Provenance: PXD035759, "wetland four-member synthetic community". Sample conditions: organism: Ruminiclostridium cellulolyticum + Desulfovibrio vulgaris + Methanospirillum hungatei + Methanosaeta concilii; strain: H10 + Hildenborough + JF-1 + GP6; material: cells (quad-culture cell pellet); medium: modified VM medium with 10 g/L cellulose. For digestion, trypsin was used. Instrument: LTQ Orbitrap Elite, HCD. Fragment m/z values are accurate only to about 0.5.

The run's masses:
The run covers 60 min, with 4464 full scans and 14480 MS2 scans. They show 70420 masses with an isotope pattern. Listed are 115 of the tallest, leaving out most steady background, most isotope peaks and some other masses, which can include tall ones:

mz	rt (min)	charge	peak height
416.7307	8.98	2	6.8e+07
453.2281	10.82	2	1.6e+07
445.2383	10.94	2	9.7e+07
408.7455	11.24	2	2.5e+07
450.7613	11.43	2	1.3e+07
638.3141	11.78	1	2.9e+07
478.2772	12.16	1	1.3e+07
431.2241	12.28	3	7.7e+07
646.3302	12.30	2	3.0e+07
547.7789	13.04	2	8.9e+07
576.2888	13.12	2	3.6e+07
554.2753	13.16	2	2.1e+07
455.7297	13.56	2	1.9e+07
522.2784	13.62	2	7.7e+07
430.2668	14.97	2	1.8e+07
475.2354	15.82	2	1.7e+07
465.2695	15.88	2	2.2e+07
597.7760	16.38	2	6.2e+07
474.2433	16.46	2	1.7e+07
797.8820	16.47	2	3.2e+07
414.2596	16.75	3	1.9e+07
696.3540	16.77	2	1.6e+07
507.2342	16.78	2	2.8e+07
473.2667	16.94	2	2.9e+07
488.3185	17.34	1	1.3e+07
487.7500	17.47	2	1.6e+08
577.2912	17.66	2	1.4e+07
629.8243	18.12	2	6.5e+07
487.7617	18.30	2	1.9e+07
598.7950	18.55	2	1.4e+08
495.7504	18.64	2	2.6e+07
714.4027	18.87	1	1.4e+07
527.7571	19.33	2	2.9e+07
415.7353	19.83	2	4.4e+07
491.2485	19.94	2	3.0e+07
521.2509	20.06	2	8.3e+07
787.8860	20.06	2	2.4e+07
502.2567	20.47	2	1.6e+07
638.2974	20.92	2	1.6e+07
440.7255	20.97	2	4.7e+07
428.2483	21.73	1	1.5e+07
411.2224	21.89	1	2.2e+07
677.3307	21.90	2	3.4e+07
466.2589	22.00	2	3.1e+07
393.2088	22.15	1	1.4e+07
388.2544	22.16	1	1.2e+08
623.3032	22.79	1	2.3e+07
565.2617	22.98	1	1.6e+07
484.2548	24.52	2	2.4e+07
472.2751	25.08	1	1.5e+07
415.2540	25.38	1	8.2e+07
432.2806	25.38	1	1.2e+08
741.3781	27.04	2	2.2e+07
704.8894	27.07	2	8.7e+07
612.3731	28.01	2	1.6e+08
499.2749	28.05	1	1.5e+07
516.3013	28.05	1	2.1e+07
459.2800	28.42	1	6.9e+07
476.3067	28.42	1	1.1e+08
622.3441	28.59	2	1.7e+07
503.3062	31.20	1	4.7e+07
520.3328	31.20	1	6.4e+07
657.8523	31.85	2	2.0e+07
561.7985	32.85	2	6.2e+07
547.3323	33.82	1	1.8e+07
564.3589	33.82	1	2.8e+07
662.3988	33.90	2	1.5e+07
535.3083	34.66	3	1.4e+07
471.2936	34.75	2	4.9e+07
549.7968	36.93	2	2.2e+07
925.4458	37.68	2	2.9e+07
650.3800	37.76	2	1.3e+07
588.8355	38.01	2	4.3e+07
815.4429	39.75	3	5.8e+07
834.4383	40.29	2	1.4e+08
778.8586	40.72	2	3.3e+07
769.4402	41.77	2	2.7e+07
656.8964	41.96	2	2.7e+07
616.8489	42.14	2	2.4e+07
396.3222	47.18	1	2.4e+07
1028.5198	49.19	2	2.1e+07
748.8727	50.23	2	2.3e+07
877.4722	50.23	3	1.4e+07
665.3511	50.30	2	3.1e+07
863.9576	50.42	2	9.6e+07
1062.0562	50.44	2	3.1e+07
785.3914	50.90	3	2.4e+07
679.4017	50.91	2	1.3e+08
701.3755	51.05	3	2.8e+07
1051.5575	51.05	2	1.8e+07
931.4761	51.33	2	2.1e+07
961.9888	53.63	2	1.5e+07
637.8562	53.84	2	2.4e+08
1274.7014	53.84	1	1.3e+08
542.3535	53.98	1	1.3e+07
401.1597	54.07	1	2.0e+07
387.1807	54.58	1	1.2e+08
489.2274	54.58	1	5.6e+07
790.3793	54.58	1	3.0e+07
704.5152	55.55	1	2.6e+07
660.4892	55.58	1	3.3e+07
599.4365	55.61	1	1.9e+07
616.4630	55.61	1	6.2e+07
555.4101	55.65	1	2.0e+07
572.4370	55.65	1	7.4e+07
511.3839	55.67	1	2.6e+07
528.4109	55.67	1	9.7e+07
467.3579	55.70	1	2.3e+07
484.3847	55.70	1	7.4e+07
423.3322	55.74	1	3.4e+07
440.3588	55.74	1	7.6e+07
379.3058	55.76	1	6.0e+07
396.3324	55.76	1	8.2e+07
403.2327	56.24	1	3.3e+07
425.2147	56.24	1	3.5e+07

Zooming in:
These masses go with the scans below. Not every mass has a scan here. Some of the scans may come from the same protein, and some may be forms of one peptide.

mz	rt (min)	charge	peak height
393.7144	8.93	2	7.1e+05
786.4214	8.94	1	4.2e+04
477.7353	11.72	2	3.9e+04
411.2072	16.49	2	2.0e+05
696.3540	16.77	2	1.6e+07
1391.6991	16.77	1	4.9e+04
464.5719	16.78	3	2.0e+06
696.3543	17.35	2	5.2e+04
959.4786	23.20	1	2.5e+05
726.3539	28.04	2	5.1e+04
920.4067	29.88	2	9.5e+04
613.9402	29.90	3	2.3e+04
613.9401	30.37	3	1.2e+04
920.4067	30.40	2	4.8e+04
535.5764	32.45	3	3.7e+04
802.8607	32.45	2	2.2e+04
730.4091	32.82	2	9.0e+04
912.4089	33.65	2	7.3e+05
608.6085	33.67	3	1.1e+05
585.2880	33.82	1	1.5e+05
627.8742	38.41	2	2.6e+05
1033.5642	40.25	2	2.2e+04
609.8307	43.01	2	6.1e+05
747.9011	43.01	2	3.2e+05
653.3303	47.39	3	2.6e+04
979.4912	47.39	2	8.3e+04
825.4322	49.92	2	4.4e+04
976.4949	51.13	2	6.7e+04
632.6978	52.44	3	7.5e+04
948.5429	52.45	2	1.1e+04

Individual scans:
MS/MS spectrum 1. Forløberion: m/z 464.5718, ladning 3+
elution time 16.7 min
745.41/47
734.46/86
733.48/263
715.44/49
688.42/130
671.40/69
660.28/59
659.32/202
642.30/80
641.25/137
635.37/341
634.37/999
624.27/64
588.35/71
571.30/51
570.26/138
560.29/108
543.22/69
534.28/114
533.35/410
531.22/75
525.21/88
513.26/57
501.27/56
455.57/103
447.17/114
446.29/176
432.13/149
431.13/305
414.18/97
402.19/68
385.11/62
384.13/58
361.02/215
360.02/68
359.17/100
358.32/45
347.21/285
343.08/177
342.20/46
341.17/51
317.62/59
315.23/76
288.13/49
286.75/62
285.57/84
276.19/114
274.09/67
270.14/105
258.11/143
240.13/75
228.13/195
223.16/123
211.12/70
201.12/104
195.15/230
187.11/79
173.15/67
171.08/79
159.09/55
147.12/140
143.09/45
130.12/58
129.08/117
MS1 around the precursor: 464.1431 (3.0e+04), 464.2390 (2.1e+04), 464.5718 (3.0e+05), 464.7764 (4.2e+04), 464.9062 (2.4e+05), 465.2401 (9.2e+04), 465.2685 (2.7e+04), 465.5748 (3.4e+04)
Plausible peptides:
#1 VQSGESAVTSVAEK (prob. 0.99)
From: Peptidase S1 and S6 chymotrypsin/Hap (Ccel_1890, B8I395)
Peak identities: y1-18 129.08; y1 147.12; b2-17 211.12; b2 228.13; y2 276.19; b3 315.23; y3 347.21; y4 446.29; b5 501.27; y5 533.35; y5+i 534.28; a6 560.29; b6-18 570.26; b6 588.35; y6 634.37; y6+i 635.37; b7 659.32; b7+i 660.28; y7-18 715.44; y7 733.48; y7+i 734.46

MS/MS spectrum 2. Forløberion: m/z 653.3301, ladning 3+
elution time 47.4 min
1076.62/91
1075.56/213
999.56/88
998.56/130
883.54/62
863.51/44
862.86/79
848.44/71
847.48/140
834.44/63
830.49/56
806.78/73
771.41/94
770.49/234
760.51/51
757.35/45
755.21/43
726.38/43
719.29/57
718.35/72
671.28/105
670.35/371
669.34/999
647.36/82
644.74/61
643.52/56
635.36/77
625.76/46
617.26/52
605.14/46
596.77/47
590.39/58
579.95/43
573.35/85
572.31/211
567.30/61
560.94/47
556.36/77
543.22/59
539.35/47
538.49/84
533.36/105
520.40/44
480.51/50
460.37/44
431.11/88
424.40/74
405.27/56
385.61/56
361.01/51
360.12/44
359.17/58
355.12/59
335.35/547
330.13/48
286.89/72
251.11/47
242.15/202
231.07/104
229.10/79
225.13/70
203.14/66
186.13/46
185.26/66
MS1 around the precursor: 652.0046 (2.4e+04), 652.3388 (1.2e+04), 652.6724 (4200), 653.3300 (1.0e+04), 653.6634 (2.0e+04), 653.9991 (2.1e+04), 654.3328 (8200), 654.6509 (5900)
Plausible peptides:
#1 IQYQGQEIDLTPPWNR (prob. 0.99)
From: Lysine--tRNA ligase (lysS, B8I5W4)
Peak identities: b2-17 225.13; b2 242.15; y5^2 335.35; b3 405.27; b4 533.36; b9^2 538.49; y9^2 556.36; y4 572.31; b5 590.39; precursor-18^3 647.36; y5 669.34; y5+i 670.35; b6 718.35; y6 770.49; y6+i 771.41; b7 847.48; b7+i 848.44; y7 883.54; y8 998.56; y8+i 999.56; b9 1075.56; b9+i 1076.62

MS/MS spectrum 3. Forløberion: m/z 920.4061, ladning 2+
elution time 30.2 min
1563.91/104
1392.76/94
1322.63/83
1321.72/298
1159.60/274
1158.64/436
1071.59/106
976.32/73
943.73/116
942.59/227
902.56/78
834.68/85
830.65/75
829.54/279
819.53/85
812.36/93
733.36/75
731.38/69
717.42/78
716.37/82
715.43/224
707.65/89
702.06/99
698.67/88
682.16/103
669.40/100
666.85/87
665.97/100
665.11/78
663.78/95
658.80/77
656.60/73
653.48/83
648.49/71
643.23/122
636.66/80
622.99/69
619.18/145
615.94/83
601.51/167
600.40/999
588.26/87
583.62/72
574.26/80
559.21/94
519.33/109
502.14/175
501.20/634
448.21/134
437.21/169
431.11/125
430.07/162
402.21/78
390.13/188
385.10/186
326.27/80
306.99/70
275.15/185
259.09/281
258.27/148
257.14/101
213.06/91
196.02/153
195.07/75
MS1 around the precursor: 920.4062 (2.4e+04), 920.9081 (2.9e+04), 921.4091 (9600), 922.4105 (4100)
Plausible peptides:
#1 EM[+15.9949]GNAYSELNDPIDQK (prob. 0.99)
From: Lysine--tRNA ligase (lysS, B8I5W4)
Peak identities: y2-18 257.14; y2-17 258.27; b2-18 259.09; y2 275.15; y3 390.13; b4 448.21; b5-18 501.20; b5 519.33; y5 600.40; y5+i 601.51; y6 715.43; y6+i 716.37; y7-17 812.36; y7 829.54; y7+i 830.65; y8 942.59; y8+i 943.73; y9 1071.59; y10 1158.64; y10+i 1159.60; y11 1321.72; y11+i 1322.63; y12 1392.76; y14 1563.91

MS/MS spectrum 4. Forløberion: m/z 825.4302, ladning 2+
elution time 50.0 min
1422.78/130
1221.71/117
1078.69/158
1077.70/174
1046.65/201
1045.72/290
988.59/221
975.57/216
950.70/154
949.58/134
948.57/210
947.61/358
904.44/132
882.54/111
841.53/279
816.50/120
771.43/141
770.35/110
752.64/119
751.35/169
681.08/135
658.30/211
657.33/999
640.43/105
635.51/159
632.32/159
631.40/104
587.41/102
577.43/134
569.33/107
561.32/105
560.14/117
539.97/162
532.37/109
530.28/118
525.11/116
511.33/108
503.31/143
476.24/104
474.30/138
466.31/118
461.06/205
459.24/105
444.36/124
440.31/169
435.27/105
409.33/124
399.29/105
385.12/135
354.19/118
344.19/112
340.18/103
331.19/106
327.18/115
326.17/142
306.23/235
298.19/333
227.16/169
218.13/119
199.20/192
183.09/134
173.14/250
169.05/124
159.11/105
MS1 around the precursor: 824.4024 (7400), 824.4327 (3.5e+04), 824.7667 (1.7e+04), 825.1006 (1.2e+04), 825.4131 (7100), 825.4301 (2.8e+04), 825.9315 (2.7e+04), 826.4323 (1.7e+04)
Plausible peptides:
#1 TGFEGLGFAIPVNEAK (prob. 0.99)
From: Peptidase S1 and S6 chymotrypsin/Hap (Ccel_1890, B8I395)
Peak identities: b2 159.11; y2 218.13; b3 306.23; b4 435.27; y4 461.06; b5-18 474.30; y5 560.14; a6 577.43; b6-18 587.41; y6-17 640.43; y6 657.33; y6+i 658.30; y7 770.35; precursor-18^2 816.50; y8 841.53; b10-18 975.57; y9 988.59; y10 1045.72; y10+i 1046.65

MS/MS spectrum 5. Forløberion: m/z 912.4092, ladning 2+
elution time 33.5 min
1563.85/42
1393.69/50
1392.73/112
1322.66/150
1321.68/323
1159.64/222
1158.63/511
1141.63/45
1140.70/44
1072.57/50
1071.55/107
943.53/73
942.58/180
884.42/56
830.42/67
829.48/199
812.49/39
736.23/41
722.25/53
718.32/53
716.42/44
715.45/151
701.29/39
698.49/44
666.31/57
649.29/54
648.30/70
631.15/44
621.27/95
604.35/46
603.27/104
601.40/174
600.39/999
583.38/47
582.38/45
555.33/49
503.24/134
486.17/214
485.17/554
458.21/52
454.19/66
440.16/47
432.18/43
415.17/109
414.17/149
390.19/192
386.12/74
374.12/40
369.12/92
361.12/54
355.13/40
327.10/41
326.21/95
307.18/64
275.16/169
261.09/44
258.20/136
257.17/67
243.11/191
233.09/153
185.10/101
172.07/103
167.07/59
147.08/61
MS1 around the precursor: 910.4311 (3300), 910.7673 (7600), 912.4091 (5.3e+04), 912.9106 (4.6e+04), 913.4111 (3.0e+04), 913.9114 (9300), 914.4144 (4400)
Against scan 3, this peptide measures about 15.99 Da lighter. Shared peaks include that scan's y6, y7, y8, y9, y10, y11, y12 and y14. Moved by the same mass: that scan's b4 to 432.18.
Plausible peptides:
#1 EMGNAYSELNDPIDQK (prob. 0.99)
From: Lysine--tRNA ligase (lysS, B8I5W4)
Peak identities: y1 147.08; a2 233.09; b2-18 243.11; y2-18 257.17; y2-17 258.20; b2 261.09; y2 275.16; y3 390.19; b4-18 414.17; b4 432.18; b5-18 485.17; b5 or y4 503.24; y5-18 582.38; y5-17 583.38; y5 600.39; y5+i 601.40; b6-18 648.30; b6 666.31; y6-17 698.49; y6 715.45; y6+i 716.42; b7-17 736.23; y7-17 812.49; y7 829.48; y7+i 830.42; y8 942.58; y8+i 943.53; y9 1071.55; y9+i 1072.57; y10-18 1140.70; y10-17 1141.63; y10 1158.63; y10+i 1159.64; y11 1321.68; y11+i 1322.66; y12 1392.73; y12+i 1393.69; y14 1563.85

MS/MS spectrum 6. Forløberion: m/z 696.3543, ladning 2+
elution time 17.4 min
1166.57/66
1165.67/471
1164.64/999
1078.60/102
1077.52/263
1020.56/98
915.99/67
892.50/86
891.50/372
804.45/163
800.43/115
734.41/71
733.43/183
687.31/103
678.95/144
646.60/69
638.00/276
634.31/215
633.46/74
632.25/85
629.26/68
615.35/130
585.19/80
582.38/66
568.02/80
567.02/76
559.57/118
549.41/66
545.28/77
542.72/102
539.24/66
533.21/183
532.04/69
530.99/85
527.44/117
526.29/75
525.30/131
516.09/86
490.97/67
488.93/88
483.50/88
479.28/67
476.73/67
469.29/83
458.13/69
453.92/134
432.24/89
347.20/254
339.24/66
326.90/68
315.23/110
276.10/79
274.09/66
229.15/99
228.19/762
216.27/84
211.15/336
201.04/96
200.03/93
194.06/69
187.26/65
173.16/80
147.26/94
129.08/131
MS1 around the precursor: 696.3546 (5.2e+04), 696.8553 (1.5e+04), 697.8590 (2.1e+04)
Same neutral mass as scan 1, at another charge. The peaks in common include scan 1's b2, b3, y1, y2, y3, y5, y6 and y7.
Plausible peptides:
#1 VQSGESAVTSVAEK (prob. 0.99)
From: Peptidase S1 and S6 chymotrypsin/Hap (Ccel_1890, B8I395)
Peak identities: y1-18 129.08; y1 147.26; a2 200.03; b2-17 211.15; b2 228.19; y2 276.10; b3 315.23; y3 347.20; y5 533.21; y11^2 539.24; y6 634.31; y13-18^2 638.00; precursor-18^2 687.31; y7 733.43; y7+i 734.41; y8 804.45; y9 891.50; y9+i 892.50; y10 1020.56; y11 1077.52; y11+i 1078.60; y12 1164.64; y12+i 1165.67

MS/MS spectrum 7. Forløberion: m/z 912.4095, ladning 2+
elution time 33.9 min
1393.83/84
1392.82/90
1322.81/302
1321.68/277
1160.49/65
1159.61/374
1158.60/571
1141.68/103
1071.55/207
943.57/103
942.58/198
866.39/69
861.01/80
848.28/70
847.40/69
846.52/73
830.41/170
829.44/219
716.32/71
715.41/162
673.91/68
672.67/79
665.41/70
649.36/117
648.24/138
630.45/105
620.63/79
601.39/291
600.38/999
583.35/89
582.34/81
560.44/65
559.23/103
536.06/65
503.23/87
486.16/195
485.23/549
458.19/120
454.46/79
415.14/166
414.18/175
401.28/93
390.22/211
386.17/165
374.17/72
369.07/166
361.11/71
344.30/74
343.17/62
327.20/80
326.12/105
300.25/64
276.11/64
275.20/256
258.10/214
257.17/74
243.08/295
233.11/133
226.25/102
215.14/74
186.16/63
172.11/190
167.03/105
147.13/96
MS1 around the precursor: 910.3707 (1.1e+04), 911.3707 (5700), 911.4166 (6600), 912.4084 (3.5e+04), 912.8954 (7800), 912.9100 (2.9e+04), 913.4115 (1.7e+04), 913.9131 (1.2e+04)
Same precursor as scan 5 and at about the same time. Recurring here: that scan's y5, y6, y7, y8, y9, y10, y11 and y12.
Plausible peptides:
#1 EMGNAYSELNDPIDQK (prob. 0.99)
From: Lysine--tRNA ligase (lysS, B8I5W4)
Peak identities: y1 147.13; a2 233.11; b2-18 243.08; y2-18 257.17; y2-17 258.10; y2 275.20; b3-18 300.25; y3 390.22; b4-18 414.18; b5-18 485.23; b5 or y4 503.23; y5-18 582.34; y5-17 583.35; y5 600.38; y5+i 601.39; b6-18 648.24; y6 715.41; y6+i 716.32; y7 829.44; y8 942.58; y8+i 943.57; y9 1071.55; y10 1158.60; y10+i 1159.61; y11 1321.68; y12 1392.82; y12+i 1393.83

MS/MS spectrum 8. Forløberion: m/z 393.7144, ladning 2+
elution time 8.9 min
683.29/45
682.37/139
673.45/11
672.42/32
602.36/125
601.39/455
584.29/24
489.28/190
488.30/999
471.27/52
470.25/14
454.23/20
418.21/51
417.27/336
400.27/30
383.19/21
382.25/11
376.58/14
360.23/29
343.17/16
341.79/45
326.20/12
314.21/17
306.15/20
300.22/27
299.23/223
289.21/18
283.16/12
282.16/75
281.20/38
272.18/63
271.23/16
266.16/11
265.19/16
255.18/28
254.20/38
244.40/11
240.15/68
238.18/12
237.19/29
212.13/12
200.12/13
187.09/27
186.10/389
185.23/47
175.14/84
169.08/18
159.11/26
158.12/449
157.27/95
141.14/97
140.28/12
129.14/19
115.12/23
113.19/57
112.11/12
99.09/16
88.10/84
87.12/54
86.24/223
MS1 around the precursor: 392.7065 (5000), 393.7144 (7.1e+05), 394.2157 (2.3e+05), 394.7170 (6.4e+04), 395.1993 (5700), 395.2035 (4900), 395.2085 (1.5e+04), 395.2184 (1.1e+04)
Plausible peptides:
#1 NAIAGANR (prob. 0.99)
From: Septum site-determining protein MinD (Ccel_2558, B8I6C1)
Peak identities: imm L/I 86.24; y1-18 157.27; a2 158.12; y1 175.14; b2 186.10; y2-17 272.18; b3-18 281.20; b3-17 282.16; b3 299.23; y3 360.23; y4-17 400.27; y4 417.27; y4+i 418.21; y5-17 471.27; y5 488.30; y5+i 489.28; y6 601.39; y6+i 602.36; y7 672.42; y7+i 673.45

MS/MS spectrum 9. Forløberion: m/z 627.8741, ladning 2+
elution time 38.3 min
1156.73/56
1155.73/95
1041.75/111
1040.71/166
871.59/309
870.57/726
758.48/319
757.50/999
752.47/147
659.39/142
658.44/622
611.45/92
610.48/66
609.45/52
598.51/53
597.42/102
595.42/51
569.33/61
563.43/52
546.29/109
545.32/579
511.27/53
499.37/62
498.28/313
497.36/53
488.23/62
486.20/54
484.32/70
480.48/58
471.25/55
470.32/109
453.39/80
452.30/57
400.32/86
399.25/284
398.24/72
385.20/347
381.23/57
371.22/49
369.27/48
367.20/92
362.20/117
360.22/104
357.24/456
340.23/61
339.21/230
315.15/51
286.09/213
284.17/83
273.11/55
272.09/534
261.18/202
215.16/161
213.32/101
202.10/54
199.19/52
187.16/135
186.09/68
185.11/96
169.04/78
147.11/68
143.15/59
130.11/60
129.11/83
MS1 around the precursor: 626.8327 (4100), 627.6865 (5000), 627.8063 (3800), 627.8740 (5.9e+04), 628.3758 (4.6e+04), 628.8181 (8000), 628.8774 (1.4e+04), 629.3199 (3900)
Plausible peptides:
#1 VDGLIVLGQVNK (prob. 0.99)
From: Transcriptional regulator, LacI family (Ccel_2999, B8I8W1)
Peak identities: y1-18 129.11; y1 147.11; a2 187.16; b2 215.16; y2 261.18; b3 272.09; a4 357.24; y3 360.22; b4-18 367.20; b4 385.20; a5 or y4-18 470.32; y4 488.23; b5 498.28; b5+i 499.37; y5 545.32; y5+i 546.29; b6 597.42; b6+i 598.51; y6 658.44; y6+i 659.39; y7 757.50; y7+i 758.48; y8 870.57; y8+i 871.59; y10 1040.71; y10+i 1041.75; y11 1155.73; y11+i 1156.73

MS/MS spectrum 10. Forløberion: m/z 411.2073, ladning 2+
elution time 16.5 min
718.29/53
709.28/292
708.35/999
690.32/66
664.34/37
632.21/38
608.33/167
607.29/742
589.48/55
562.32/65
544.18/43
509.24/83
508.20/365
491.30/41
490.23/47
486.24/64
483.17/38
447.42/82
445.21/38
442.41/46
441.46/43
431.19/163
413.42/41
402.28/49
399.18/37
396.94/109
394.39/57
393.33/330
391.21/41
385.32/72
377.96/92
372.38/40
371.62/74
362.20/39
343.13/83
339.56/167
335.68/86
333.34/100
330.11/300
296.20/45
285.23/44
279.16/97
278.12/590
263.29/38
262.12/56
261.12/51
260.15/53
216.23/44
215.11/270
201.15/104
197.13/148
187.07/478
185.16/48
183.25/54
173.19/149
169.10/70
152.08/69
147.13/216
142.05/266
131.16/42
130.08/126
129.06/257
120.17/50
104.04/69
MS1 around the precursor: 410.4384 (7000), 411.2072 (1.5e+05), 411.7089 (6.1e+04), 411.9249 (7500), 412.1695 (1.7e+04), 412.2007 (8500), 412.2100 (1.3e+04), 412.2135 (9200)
Plausible peptides:
#1 ITVDDMK (prob. 0.99)
From: Homoserine dehydrogenase (Ccel_1452, B8I1Y0)
Peak identities: imm M 104.04; y1-18 129.06; y1 147.13; a2 187.07; b2-18 197.13; b2 215.11; y2-18 260.15; y2 278.12; b3-18 296.20; y3 393.33; y3+i 394.39; y4-18 490.23; y4 508.20; y4+i 509.24; b5 544.18; y5 607.29; y5+i 608.33; y6-18 690.32; y6 708.35; y6+i 709.28

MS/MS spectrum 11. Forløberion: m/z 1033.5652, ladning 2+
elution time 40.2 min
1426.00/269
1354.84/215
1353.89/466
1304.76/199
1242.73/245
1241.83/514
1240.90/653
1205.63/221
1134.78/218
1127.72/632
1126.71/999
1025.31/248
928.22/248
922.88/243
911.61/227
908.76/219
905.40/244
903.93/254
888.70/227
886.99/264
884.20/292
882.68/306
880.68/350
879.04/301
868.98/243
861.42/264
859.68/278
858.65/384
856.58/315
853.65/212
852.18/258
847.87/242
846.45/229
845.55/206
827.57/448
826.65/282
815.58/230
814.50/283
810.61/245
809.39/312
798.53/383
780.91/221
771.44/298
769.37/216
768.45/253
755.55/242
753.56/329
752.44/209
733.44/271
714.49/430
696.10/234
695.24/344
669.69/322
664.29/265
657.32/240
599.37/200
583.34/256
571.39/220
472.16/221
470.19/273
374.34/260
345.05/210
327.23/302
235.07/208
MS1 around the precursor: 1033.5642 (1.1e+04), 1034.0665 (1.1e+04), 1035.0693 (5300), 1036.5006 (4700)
Plausible peptides:
#1 LLQTDAAINPGNSGGALVNIK (prob. 0.99)
From: Peptidase S1 and S6 chymotrypsin/Hap (Ccel_1890, B8I395)
Peak identities: a3 327.23; y3 374.34; b5 571.39; y6 657.32; y7 714.49; y8-18 753.56; y8 771.44; a8 798.53; b8 826.65; y18^2 856.58; y9 858.65; y12 1126.71; y12+i 1127.72; y13 1240.90; y13+i 1241.83; y14 1353.89; y14+i 1354.84

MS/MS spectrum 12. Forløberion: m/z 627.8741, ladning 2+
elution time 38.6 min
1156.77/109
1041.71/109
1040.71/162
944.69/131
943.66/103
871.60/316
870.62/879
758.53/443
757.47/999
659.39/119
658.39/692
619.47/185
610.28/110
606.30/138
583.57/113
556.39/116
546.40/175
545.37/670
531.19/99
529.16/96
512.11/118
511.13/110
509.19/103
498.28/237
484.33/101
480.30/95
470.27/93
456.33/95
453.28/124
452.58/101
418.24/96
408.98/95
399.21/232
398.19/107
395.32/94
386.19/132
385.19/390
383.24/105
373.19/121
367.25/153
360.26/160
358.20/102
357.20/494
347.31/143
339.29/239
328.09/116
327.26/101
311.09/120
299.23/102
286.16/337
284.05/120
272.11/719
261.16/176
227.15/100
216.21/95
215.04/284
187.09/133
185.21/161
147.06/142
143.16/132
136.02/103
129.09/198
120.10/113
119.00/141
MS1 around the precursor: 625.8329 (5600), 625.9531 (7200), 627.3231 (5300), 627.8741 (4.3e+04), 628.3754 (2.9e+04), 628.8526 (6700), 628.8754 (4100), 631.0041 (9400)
Same precursor as scan 9 and at about the same time. Shared peaks include scan 9's y1, y2, y3, y5, y6, y7, y8 and y10.
Plausible peptides:
#1 VDGLIVLGQVNK (prob. 0.99)
From: Transcriptional regulator, LacI family (Ccel_2999, B8I8W1)
Peak identities: y1-18 129.09; y1 147.06; a2 187.09; b2 215.04; y2 261.16; b3 272.11; a4 357.20; y3 360.26; b4-18 367.25; b4 385.19; b4+i 386.19; a5 or y4-18 470.27; b5-18 480.30; b5 498.28; y5 545.37; y5+i 546.40; y6 658.39; y6+i 659.39; y7 757.47; y7+i 758.53; y8 870.62; y8+i 871.60; y10 1040.71; y10+i 1041.71

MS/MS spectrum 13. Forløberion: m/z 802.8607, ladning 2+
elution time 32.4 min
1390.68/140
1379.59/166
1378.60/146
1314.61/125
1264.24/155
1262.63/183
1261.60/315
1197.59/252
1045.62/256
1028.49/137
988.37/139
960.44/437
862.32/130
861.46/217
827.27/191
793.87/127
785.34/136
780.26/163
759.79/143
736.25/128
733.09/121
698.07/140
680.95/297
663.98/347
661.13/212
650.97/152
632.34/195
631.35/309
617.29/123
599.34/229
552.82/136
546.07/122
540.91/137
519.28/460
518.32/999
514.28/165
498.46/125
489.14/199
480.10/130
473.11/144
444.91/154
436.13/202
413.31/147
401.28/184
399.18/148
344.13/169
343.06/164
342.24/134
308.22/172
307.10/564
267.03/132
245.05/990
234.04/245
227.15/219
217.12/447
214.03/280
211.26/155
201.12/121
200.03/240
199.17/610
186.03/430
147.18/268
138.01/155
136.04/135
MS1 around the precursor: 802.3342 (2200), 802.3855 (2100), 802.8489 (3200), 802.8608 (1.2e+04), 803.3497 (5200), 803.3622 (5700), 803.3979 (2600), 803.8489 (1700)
Plausible peptides:
#1 DEVGDEVYEM[+15.9949]FKK (prob. 0.99)
From: Lysine--tRNA ligase (lysS, B8I5W4)
Peak identities: imm Y 136.04; y1 147.18; a2 217.12; b2-18 227.15; b2 245.05; b3 344.13; b4 401.28; a6 617.29; y10^2 631.35; y11^2 680.95; precursor-18^2 793.87; y6 861.46; y6+i 862.32; y7 960.44; y10 1261.60; y10+i 1262.63

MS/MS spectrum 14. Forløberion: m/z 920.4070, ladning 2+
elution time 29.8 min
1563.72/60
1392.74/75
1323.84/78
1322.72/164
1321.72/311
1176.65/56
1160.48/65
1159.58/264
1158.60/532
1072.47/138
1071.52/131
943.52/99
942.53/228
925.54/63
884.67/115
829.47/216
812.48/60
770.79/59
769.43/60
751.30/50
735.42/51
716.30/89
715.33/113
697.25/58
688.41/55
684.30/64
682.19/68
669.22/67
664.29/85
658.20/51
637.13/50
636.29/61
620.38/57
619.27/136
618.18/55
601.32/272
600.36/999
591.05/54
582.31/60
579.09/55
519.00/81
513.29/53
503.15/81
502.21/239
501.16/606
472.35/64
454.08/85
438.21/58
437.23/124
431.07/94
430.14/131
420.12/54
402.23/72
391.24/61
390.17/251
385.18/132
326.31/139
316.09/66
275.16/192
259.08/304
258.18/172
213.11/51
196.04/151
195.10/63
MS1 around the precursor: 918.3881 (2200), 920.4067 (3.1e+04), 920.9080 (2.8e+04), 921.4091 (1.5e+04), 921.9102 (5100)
The same precursor as scan 3 and at about the same time. Shared peaks include that scan's y6, y7, y8, y9, y10, y11, y12 and y14.
Plausible peptides:
#1 EM[+15.9949]GNAYSELNDPIDQK (prob. 0.99)
From: Lysine--tRNA ligase (lysS, B8I5W4)
Peak identities: y2-17 258.18; b2-18 259.08; y2 275.16; b3-18 316.09; y3 390.17; y3+i 391.24; a4 420.12; b4-18 430.14; b5-18 501.16; y5-18 582.31; y5 600.36; y5+i 601.32; b6-18 664.29; b6 682.19; y6 715.33; b7-18 751.30; b7 769.43; y7-17 812.48; y7 829.47; y8-17 925.54; y8 942.53; y8+i 943.52; y9 1071.52; y10 1158.60; y10+i 1159.58; y11 1321.72; y11+i 1322.72; y12 1392.74; y14 1563.72

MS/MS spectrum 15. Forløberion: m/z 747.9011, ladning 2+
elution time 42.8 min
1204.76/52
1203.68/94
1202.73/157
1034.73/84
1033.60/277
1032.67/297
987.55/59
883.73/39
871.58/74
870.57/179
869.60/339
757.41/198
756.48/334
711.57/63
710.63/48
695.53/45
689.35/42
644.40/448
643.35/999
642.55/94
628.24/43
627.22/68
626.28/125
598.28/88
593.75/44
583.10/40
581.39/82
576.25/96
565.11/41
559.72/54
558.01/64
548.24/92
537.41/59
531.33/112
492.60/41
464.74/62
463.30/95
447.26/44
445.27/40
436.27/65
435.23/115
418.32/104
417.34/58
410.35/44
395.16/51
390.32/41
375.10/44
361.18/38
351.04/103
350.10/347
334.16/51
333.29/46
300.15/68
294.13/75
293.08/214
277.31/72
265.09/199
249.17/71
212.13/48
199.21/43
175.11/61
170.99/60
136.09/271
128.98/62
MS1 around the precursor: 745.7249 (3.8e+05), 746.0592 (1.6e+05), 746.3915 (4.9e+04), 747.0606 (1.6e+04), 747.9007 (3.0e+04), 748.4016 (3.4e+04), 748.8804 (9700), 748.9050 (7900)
Plausible peptides:
#1 YEGLYLLPAAQTR (prob. 0.99)
From: Septum site-determining protein MinD (Ccel_2558, B8I6C1)
Peak identities: y1 175.11; a2 265.09; b2 293.08; b3 350.10; b3+i 351.04; a4 435.23; b4-18 445.27; b4 463.30; a5 598.28; b5 626.28; b5+i 627.22; y6 643.35; y6+i 644.40; y7 756.48; y7+i 757.41; y8 869.60; y8+i 870.57; y9 1032.67; y11 1202.73; y11+i 1203.68

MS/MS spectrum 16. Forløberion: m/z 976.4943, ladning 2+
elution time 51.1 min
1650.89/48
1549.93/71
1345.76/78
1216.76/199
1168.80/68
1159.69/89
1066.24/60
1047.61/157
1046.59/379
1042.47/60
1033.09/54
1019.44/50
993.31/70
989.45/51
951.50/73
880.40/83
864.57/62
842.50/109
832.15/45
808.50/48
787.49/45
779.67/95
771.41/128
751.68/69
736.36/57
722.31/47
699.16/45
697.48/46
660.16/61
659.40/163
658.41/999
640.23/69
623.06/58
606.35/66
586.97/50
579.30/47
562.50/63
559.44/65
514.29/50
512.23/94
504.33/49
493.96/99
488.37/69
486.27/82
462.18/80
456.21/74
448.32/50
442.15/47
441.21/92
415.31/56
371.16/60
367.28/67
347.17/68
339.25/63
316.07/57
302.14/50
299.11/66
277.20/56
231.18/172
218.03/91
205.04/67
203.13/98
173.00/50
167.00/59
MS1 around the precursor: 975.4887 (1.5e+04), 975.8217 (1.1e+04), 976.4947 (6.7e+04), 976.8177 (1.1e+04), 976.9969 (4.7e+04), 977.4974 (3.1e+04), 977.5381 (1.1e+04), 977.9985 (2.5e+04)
Plausible peptides:
#1 MVATGFEGLGFAIPVN[+0.9840]EAK (prob. 0.98)
From: Peptidase S1 and S6 chymotrypsin/Hap (Ccel_1890, B8I395)
Peak identities: a2 203.13; y2 218.03; b2 231.18; b3 302.14; y3 347.17; y4 462.18; y9-18^2 486.27; a6 579.30; y6 658.41; y6+i 659.40; b7 736.36; y7 771.41; y8 842.50; y9 989.45; y10 1046.59; y10+i 1047.61; y11 1159.69; y12 1216.76; y13 1345.76; y15 1549.93; y16 1650.89

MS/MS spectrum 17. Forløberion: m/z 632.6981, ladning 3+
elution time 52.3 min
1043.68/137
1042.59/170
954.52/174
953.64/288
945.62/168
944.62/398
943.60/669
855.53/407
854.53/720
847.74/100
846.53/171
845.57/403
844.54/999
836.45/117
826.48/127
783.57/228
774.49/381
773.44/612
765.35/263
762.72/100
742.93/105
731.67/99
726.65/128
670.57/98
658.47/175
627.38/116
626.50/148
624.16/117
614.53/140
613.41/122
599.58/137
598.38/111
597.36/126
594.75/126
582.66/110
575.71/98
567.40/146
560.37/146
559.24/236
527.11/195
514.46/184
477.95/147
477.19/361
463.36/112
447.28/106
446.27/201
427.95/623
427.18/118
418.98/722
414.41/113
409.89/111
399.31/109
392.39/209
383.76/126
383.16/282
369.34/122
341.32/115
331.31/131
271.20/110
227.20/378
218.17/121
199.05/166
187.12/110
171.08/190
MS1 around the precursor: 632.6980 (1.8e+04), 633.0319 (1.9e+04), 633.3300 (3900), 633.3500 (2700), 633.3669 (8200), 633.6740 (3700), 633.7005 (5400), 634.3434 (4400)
Plausible peptides:
#1 GAGKLPTASAVVADVIDIAK (prob. 0.99)
From: Homoserine dehydrogenase (Ccel_1452, B8I1Y0)
Peak identities: y2 218.17; y3 331.31; b9^2 392.39; a5 399.31; b10-18^2 418.98; b10^2 427.95; y4 446.27; b11^2 477.19; b12^2 527.11; y6 658.47; y7 773.44; y7+i 774.49; b9 or b17^2 783.57; y8-18 826.48; y8 844.54; y8+i 845.57; b10 854.53; b10+i 855.53; y9 943.60; y9+i 944.62; b11 953.64; b11+i 954.52; y10 1042.59; y10+i 1043.68

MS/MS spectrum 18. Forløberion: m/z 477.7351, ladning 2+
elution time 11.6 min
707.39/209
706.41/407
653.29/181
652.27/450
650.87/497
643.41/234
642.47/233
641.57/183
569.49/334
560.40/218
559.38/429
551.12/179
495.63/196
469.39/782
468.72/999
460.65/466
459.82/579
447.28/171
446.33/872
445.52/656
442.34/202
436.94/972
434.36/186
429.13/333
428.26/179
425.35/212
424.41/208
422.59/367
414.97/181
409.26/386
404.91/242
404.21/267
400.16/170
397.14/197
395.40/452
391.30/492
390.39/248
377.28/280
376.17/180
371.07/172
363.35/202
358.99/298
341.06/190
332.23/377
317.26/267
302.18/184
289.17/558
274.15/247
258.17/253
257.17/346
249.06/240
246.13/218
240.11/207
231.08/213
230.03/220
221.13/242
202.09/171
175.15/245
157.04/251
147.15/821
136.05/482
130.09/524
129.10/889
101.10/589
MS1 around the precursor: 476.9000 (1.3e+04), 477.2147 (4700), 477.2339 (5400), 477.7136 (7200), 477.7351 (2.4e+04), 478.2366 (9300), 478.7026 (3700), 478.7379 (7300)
Plausible peptides:
#1 M[+15.9949]TM[+15.9949]IEAVK (prob. 0.99)
From: Lysine--tRNA ligase (lysS, B8I5W4)
Peak identities: y1-18 129.10; y1 147.15; a2 221.13; y2 246.13; b2 249.06; y3 317.26; y7^2 404.21; y4-18 428.26; y4 446.33; y4+i 447.28; precursor-18^2 468.72; y5 559.38; y6 706.41; y6+i 707.39

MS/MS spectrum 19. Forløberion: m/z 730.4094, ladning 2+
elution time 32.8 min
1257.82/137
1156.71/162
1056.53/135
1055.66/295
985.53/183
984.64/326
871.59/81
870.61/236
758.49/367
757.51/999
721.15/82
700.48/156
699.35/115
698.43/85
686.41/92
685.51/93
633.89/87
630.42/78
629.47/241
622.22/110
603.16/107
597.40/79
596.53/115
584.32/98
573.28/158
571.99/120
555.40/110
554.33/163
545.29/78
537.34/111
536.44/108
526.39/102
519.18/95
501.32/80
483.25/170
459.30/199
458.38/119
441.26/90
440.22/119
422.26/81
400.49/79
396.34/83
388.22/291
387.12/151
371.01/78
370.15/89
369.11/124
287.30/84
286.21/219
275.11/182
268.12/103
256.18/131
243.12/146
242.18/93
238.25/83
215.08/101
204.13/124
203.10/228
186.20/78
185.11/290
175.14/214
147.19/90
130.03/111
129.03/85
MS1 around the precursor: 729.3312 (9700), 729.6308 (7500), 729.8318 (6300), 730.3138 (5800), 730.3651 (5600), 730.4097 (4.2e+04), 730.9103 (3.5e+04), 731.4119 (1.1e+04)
Plausible peptides:
#1 TTTTANIGAGLALAGK (prob. 0.99)
From: Septum site-determining protein MinD (Ccel_2558, B8I6C1)
Peak identities: y1 147.19; a2 175.14; b2-18 185.11; b2 203.10; y2 204.13; y3 275.11; b3-18 286.21; b4-18 387.12; y4 388.22; y5 459.30; y6-18 554.33; b6-17 573.28; y7 629.47; y7+i 630.42; y8 700.48; y9 757.51; y9+i 758.49; y10 870.61; y10+i 871.59; y11 984.64; y11+i 985.53; y12 1055.66; y12+i 1056.53; y13 1156.71; y14 1257.82

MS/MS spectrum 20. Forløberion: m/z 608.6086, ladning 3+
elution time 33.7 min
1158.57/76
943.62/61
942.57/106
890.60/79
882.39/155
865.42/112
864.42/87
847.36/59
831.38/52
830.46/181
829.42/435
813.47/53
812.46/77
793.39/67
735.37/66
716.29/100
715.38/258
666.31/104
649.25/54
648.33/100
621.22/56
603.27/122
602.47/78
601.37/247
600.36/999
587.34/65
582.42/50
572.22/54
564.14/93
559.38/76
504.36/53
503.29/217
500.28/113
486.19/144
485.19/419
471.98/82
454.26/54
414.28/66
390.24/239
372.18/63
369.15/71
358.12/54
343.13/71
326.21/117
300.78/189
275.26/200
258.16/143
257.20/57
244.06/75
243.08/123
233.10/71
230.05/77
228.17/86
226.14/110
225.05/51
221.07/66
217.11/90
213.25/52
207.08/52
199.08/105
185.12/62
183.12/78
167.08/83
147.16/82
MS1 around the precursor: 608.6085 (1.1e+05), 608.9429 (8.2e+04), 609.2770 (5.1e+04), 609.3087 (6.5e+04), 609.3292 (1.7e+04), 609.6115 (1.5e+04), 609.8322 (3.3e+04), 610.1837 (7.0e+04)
Same neutral mass as scan 5, in a different charge state and at about the same time. Recurring here: scan 5's y1, y2, y3, y5, y6, y7, y8 and y10.
Plausible peptides:
#1 EMGNAYSELNDPIDQK (prob. 0.99)
From: Lysine--tRNA ligase (lysS, B8I5W4)
Peak identities: y1 147.16; a2 233.10; b2-18 243.08; y2-18 257.20; y2-17 258.16; y2 275.26; y5^2 300.78; y3-18 372.18; y3 390.24; b4-18 414.28; y8^2 471.98; b5-18 485.19; y4 503.29; y4+i 504.36; y5-18 582.42; y5 600.36; y5+i 601.37; b6-18 648.33; b6 666.31; y6 715.38; y6+i 716.29; b7-18 735.37; y7-17 812.46; y7 829.42; y7+i 830.46; b8 882.39; y8 942.57; y8+i 943.62; y10 1158.57

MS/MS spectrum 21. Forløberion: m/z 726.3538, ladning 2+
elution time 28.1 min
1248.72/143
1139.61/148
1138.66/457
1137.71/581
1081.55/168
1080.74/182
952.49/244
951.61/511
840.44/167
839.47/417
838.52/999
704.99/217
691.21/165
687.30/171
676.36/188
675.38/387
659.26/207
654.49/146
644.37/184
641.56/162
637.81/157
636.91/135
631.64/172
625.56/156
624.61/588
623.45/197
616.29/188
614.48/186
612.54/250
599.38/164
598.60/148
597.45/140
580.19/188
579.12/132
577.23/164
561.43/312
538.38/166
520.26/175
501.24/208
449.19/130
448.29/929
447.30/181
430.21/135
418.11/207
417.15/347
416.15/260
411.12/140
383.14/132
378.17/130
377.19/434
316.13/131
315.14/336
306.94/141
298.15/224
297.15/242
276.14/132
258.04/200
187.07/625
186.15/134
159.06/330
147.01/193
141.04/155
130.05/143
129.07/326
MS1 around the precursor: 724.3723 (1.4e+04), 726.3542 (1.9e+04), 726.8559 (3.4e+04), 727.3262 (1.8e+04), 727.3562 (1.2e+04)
Plausible peptides:
#1 GEQGEIYNIATEK (prob. 0.99)
From: dTDP-glucose 4,6-dehydratase (Ccel_1091, B8HZV0)
Peak identities: y1-18 129.07; y1 147.01; a2 159.06; b2 187.07; y2 276.14; b3-18 297.15; b3 315.14; y3 377.19; y3+i 378.17; y4 448.29; y4+i 449.19; b5 501.24; y5 561.43; y6 675.38; y6+i 676.36; y7 838.52; y7+i 839.47; y8 951.61; y8+i 952.49; y9 1080.74; y10 1137.71; y10+i 1138.66

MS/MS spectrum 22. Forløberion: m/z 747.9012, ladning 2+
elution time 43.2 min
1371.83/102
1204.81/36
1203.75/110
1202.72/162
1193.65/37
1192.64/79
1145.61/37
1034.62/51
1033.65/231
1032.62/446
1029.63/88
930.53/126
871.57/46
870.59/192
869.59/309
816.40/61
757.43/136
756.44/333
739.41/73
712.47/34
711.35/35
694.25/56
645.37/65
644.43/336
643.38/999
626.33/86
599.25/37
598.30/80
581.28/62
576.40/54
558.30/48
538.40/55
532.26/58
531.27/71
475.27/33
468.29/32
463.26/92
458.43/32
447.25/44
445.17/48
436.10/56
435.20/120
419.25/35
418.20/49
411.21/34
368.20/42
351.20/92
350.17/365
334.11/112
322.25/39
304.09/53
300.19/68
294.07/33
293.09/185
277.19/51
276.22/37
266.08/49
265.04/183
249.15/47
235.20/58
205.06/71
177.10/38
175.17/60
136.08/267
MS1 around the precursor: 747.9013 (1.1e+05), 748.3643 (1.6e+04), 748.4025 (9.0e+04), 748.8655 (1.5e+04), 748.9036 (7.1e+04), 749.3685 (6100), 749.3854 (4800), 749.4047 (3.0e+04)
Same precursor as scan 15 and at about the same time. The peaks in common include that scan's b4, b5, y1, y6, y7, y8, y9 and y11.
Plausible peptides:
#1 YEGLYLLPAAQTR (prob. 0.99)
From: Septum site-determining protein MinD (Ccel_2558, B8I6C1)
Peak identities: y1 175.17; a2 265.04; y2 276.22; b2 293.09; b3 350.17; b3+i 351.20; a4 or y8^2 435.20; b4-18 445.17; b4 463.26; y4 475.27; a5 598.30; b5 626.33; y6 643.38; y6+i 644.43; y7 756.44; y7+i 757.43; y8 869.59; y8+i 870.59; y9 1032.62; y9+i 1033.65; y10 1145.61; y11 1202.72; y11+i 1203.75

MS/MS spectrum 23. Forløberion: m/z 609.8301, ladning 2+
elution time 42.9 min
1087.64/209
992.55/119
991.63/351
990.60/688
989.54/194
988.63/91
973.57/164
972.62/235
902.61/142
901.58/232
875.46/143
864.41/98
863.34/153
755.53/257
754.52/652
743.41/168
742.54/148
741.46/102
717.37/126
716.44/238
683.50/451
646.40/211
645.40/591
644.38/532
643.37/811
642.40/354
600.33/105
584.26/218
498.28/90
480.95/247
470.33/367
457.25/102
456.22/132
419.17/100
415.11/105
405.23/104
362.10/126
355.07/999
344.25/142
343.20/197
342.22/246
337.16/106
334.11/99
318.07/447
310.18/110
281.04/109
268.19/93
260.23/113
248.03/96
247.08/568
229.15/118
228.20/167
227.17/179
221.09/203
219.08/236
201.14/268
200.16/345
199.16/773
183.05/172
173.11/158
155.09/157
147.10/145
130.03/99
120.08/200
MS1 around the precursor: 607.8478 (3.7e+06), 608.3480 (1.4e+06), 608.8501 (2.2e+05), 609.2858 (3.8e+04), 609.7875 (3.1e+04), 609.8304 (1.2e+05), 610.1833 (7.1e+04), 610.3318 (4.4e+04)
Plausible peptides:
#1 MDAFAVNPLIK (prob. 0.99)
From: Methyl-coenzyme M reductase subunit alpha (mcrA, F4BXY1, Methanothrix soehngenii)
Peak identities: imm F 120.08; y1 147.10; a2 219.08; b2 247.08; y2 260.23; b3 318.07; y6^2 342.22; y4 470.33; y5 584.26; y6 683.50; y7 754.52; y7+i 755.53; y8 901.58; y8+i 902.61; y9 972.62; y9+i 973.57; y10 1087.64

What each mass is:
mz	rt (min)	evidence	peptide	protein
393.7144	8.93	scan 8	NAIAGANR	Septum site-determining protein MinD (B8I6C1)
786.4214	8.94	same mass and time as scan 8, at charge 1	NAIAGANR	Septum site-determining protein MinD (B8I6C1)
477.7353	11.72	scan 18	M[+15.9949]TM[+15.9949]IEAVK	lysS
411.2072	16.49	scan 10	ITVDDMK	Homoserine dehydrogenase (B8I1Y0)
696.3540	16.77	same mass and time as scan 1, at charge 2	VQSGESAVTSVAEK	Peptidase S1 and S6 chymotrypsin/Hap (B8I395)
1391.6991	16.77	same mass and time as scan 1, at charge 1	VQSGESAVTSVAEK	Peptidase S1 and S6 chymotrypsin/Hap (B8I395)
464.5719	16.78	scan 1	VQSGESAVTSVAEK	Peptidase S1 and S6 chymotrypsin/Hap (B8I395)
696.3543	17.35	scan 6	VQSGESAVTSVAEK	Peptidase S1 and S6 chymotrypsin/Hap (B8I395)
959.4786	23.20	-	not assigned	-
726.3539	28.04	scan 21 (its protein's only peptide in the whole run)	GEQGEIYNIATEK	dTDP-glucose 4,6-dehydratase (B8HZV0) (rests on one peptide)
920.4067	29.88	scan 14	EM[+15.9949]GNAYSELNDPIDQK	lysS
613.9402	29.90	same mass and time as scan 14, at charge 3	EM[+15.9949]GNAYSELNDPIDQK	lysS
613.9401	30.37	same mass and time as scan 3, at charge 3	EM[+15.9949]GNAYSELNDPIDQK	lysS
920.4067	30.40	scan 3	EM[+15.9949]GNAYSELNDPIDQK	lysS
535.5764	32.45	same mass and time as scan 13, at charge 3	DEVGDEVYEM[+15.9949]FKK	lysS
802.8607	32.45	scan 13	DEVGDEVYEM[+15.9949]FKK	lysS
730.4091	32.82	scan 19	TTTTANIGAGLALAGK	Septum site-determining protein MinD (B8I6C1)
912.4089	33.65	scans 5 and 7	EMGNAYSELNDPIDQK	lysS
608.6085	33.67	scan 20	EMGNAYSELNDPIDQK	lysS
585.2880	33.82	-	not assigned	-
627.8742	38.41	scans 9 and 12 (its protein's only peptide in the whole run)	VDGLIVLGQVNK	Transcriptional regulator, LacI family (B8I8W1) (rests on one peptide)
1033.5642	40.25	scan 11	LLQTDAAINPGNSGGALVNIK	Peptidase S1 and S6 chymotrypsin/Hap (B8I395)
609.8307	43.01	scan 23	MDAFAVNPLIK	mcrA
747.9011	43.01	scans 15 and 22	YEGLYLLPAAQTR	Septum site-determining protein MinD (B8I6C1)
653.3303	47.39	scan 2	IQYQGQEIDLTPPWNR	lysS
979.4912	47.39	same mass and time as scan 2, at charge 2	IQYQGQEIDLTPPWNR	lysS
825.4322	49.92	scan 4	TGFEGLGFAIPVNEAK	Peptidase S1 and S6 chymotrypsin/Hap (B8I395)
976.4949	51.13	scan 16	MVATGFEGLGFAIPVN[+0.9840]EAK	Peptidase S1 and S6 chymotrypsin/Hap (B8I395)
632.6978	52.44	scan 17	GAGKLPTASAVVADVIDIAK	Homoserine dehydrogenase (B8I1Y0)
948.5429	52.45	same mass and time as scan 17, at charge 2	GAGKLPTASAVVADVIDIAK	Homoserine dehydrogenase (B8I1Y0)

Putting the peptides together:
- Scans 1, 4, 6, 11 and 16: 4 peptides of Peptidase S1 and S6 chymotrypsin/Hap (Ccel_1890, B8I395). These scans cover residues 198-211, 363-383 and 394-412 of its 521 residues.
- Scans 2, 3, 5, 7, 13, 14, 18 and 20: 4 peptides of Lysine--tRNA ligase (lysS, B8I5W4). These scans cover residues 98-110, 306-329 and 416-431 of its 499 residues.
- Scans 8, 15, 19 and 22: 3 peptides of Septum site-determining protein MinD (Ccel_2558, B8I6C1). These scans cover residues 17-32, 80-92 and 130-137 of its 266 residues.
- Scans 10 and 17: 2 peptides of Homoserine dehydrogenase (Ccel_1452, B8I1Y0). These scans cover residues 226-232 and 295-314 of its 414 residues.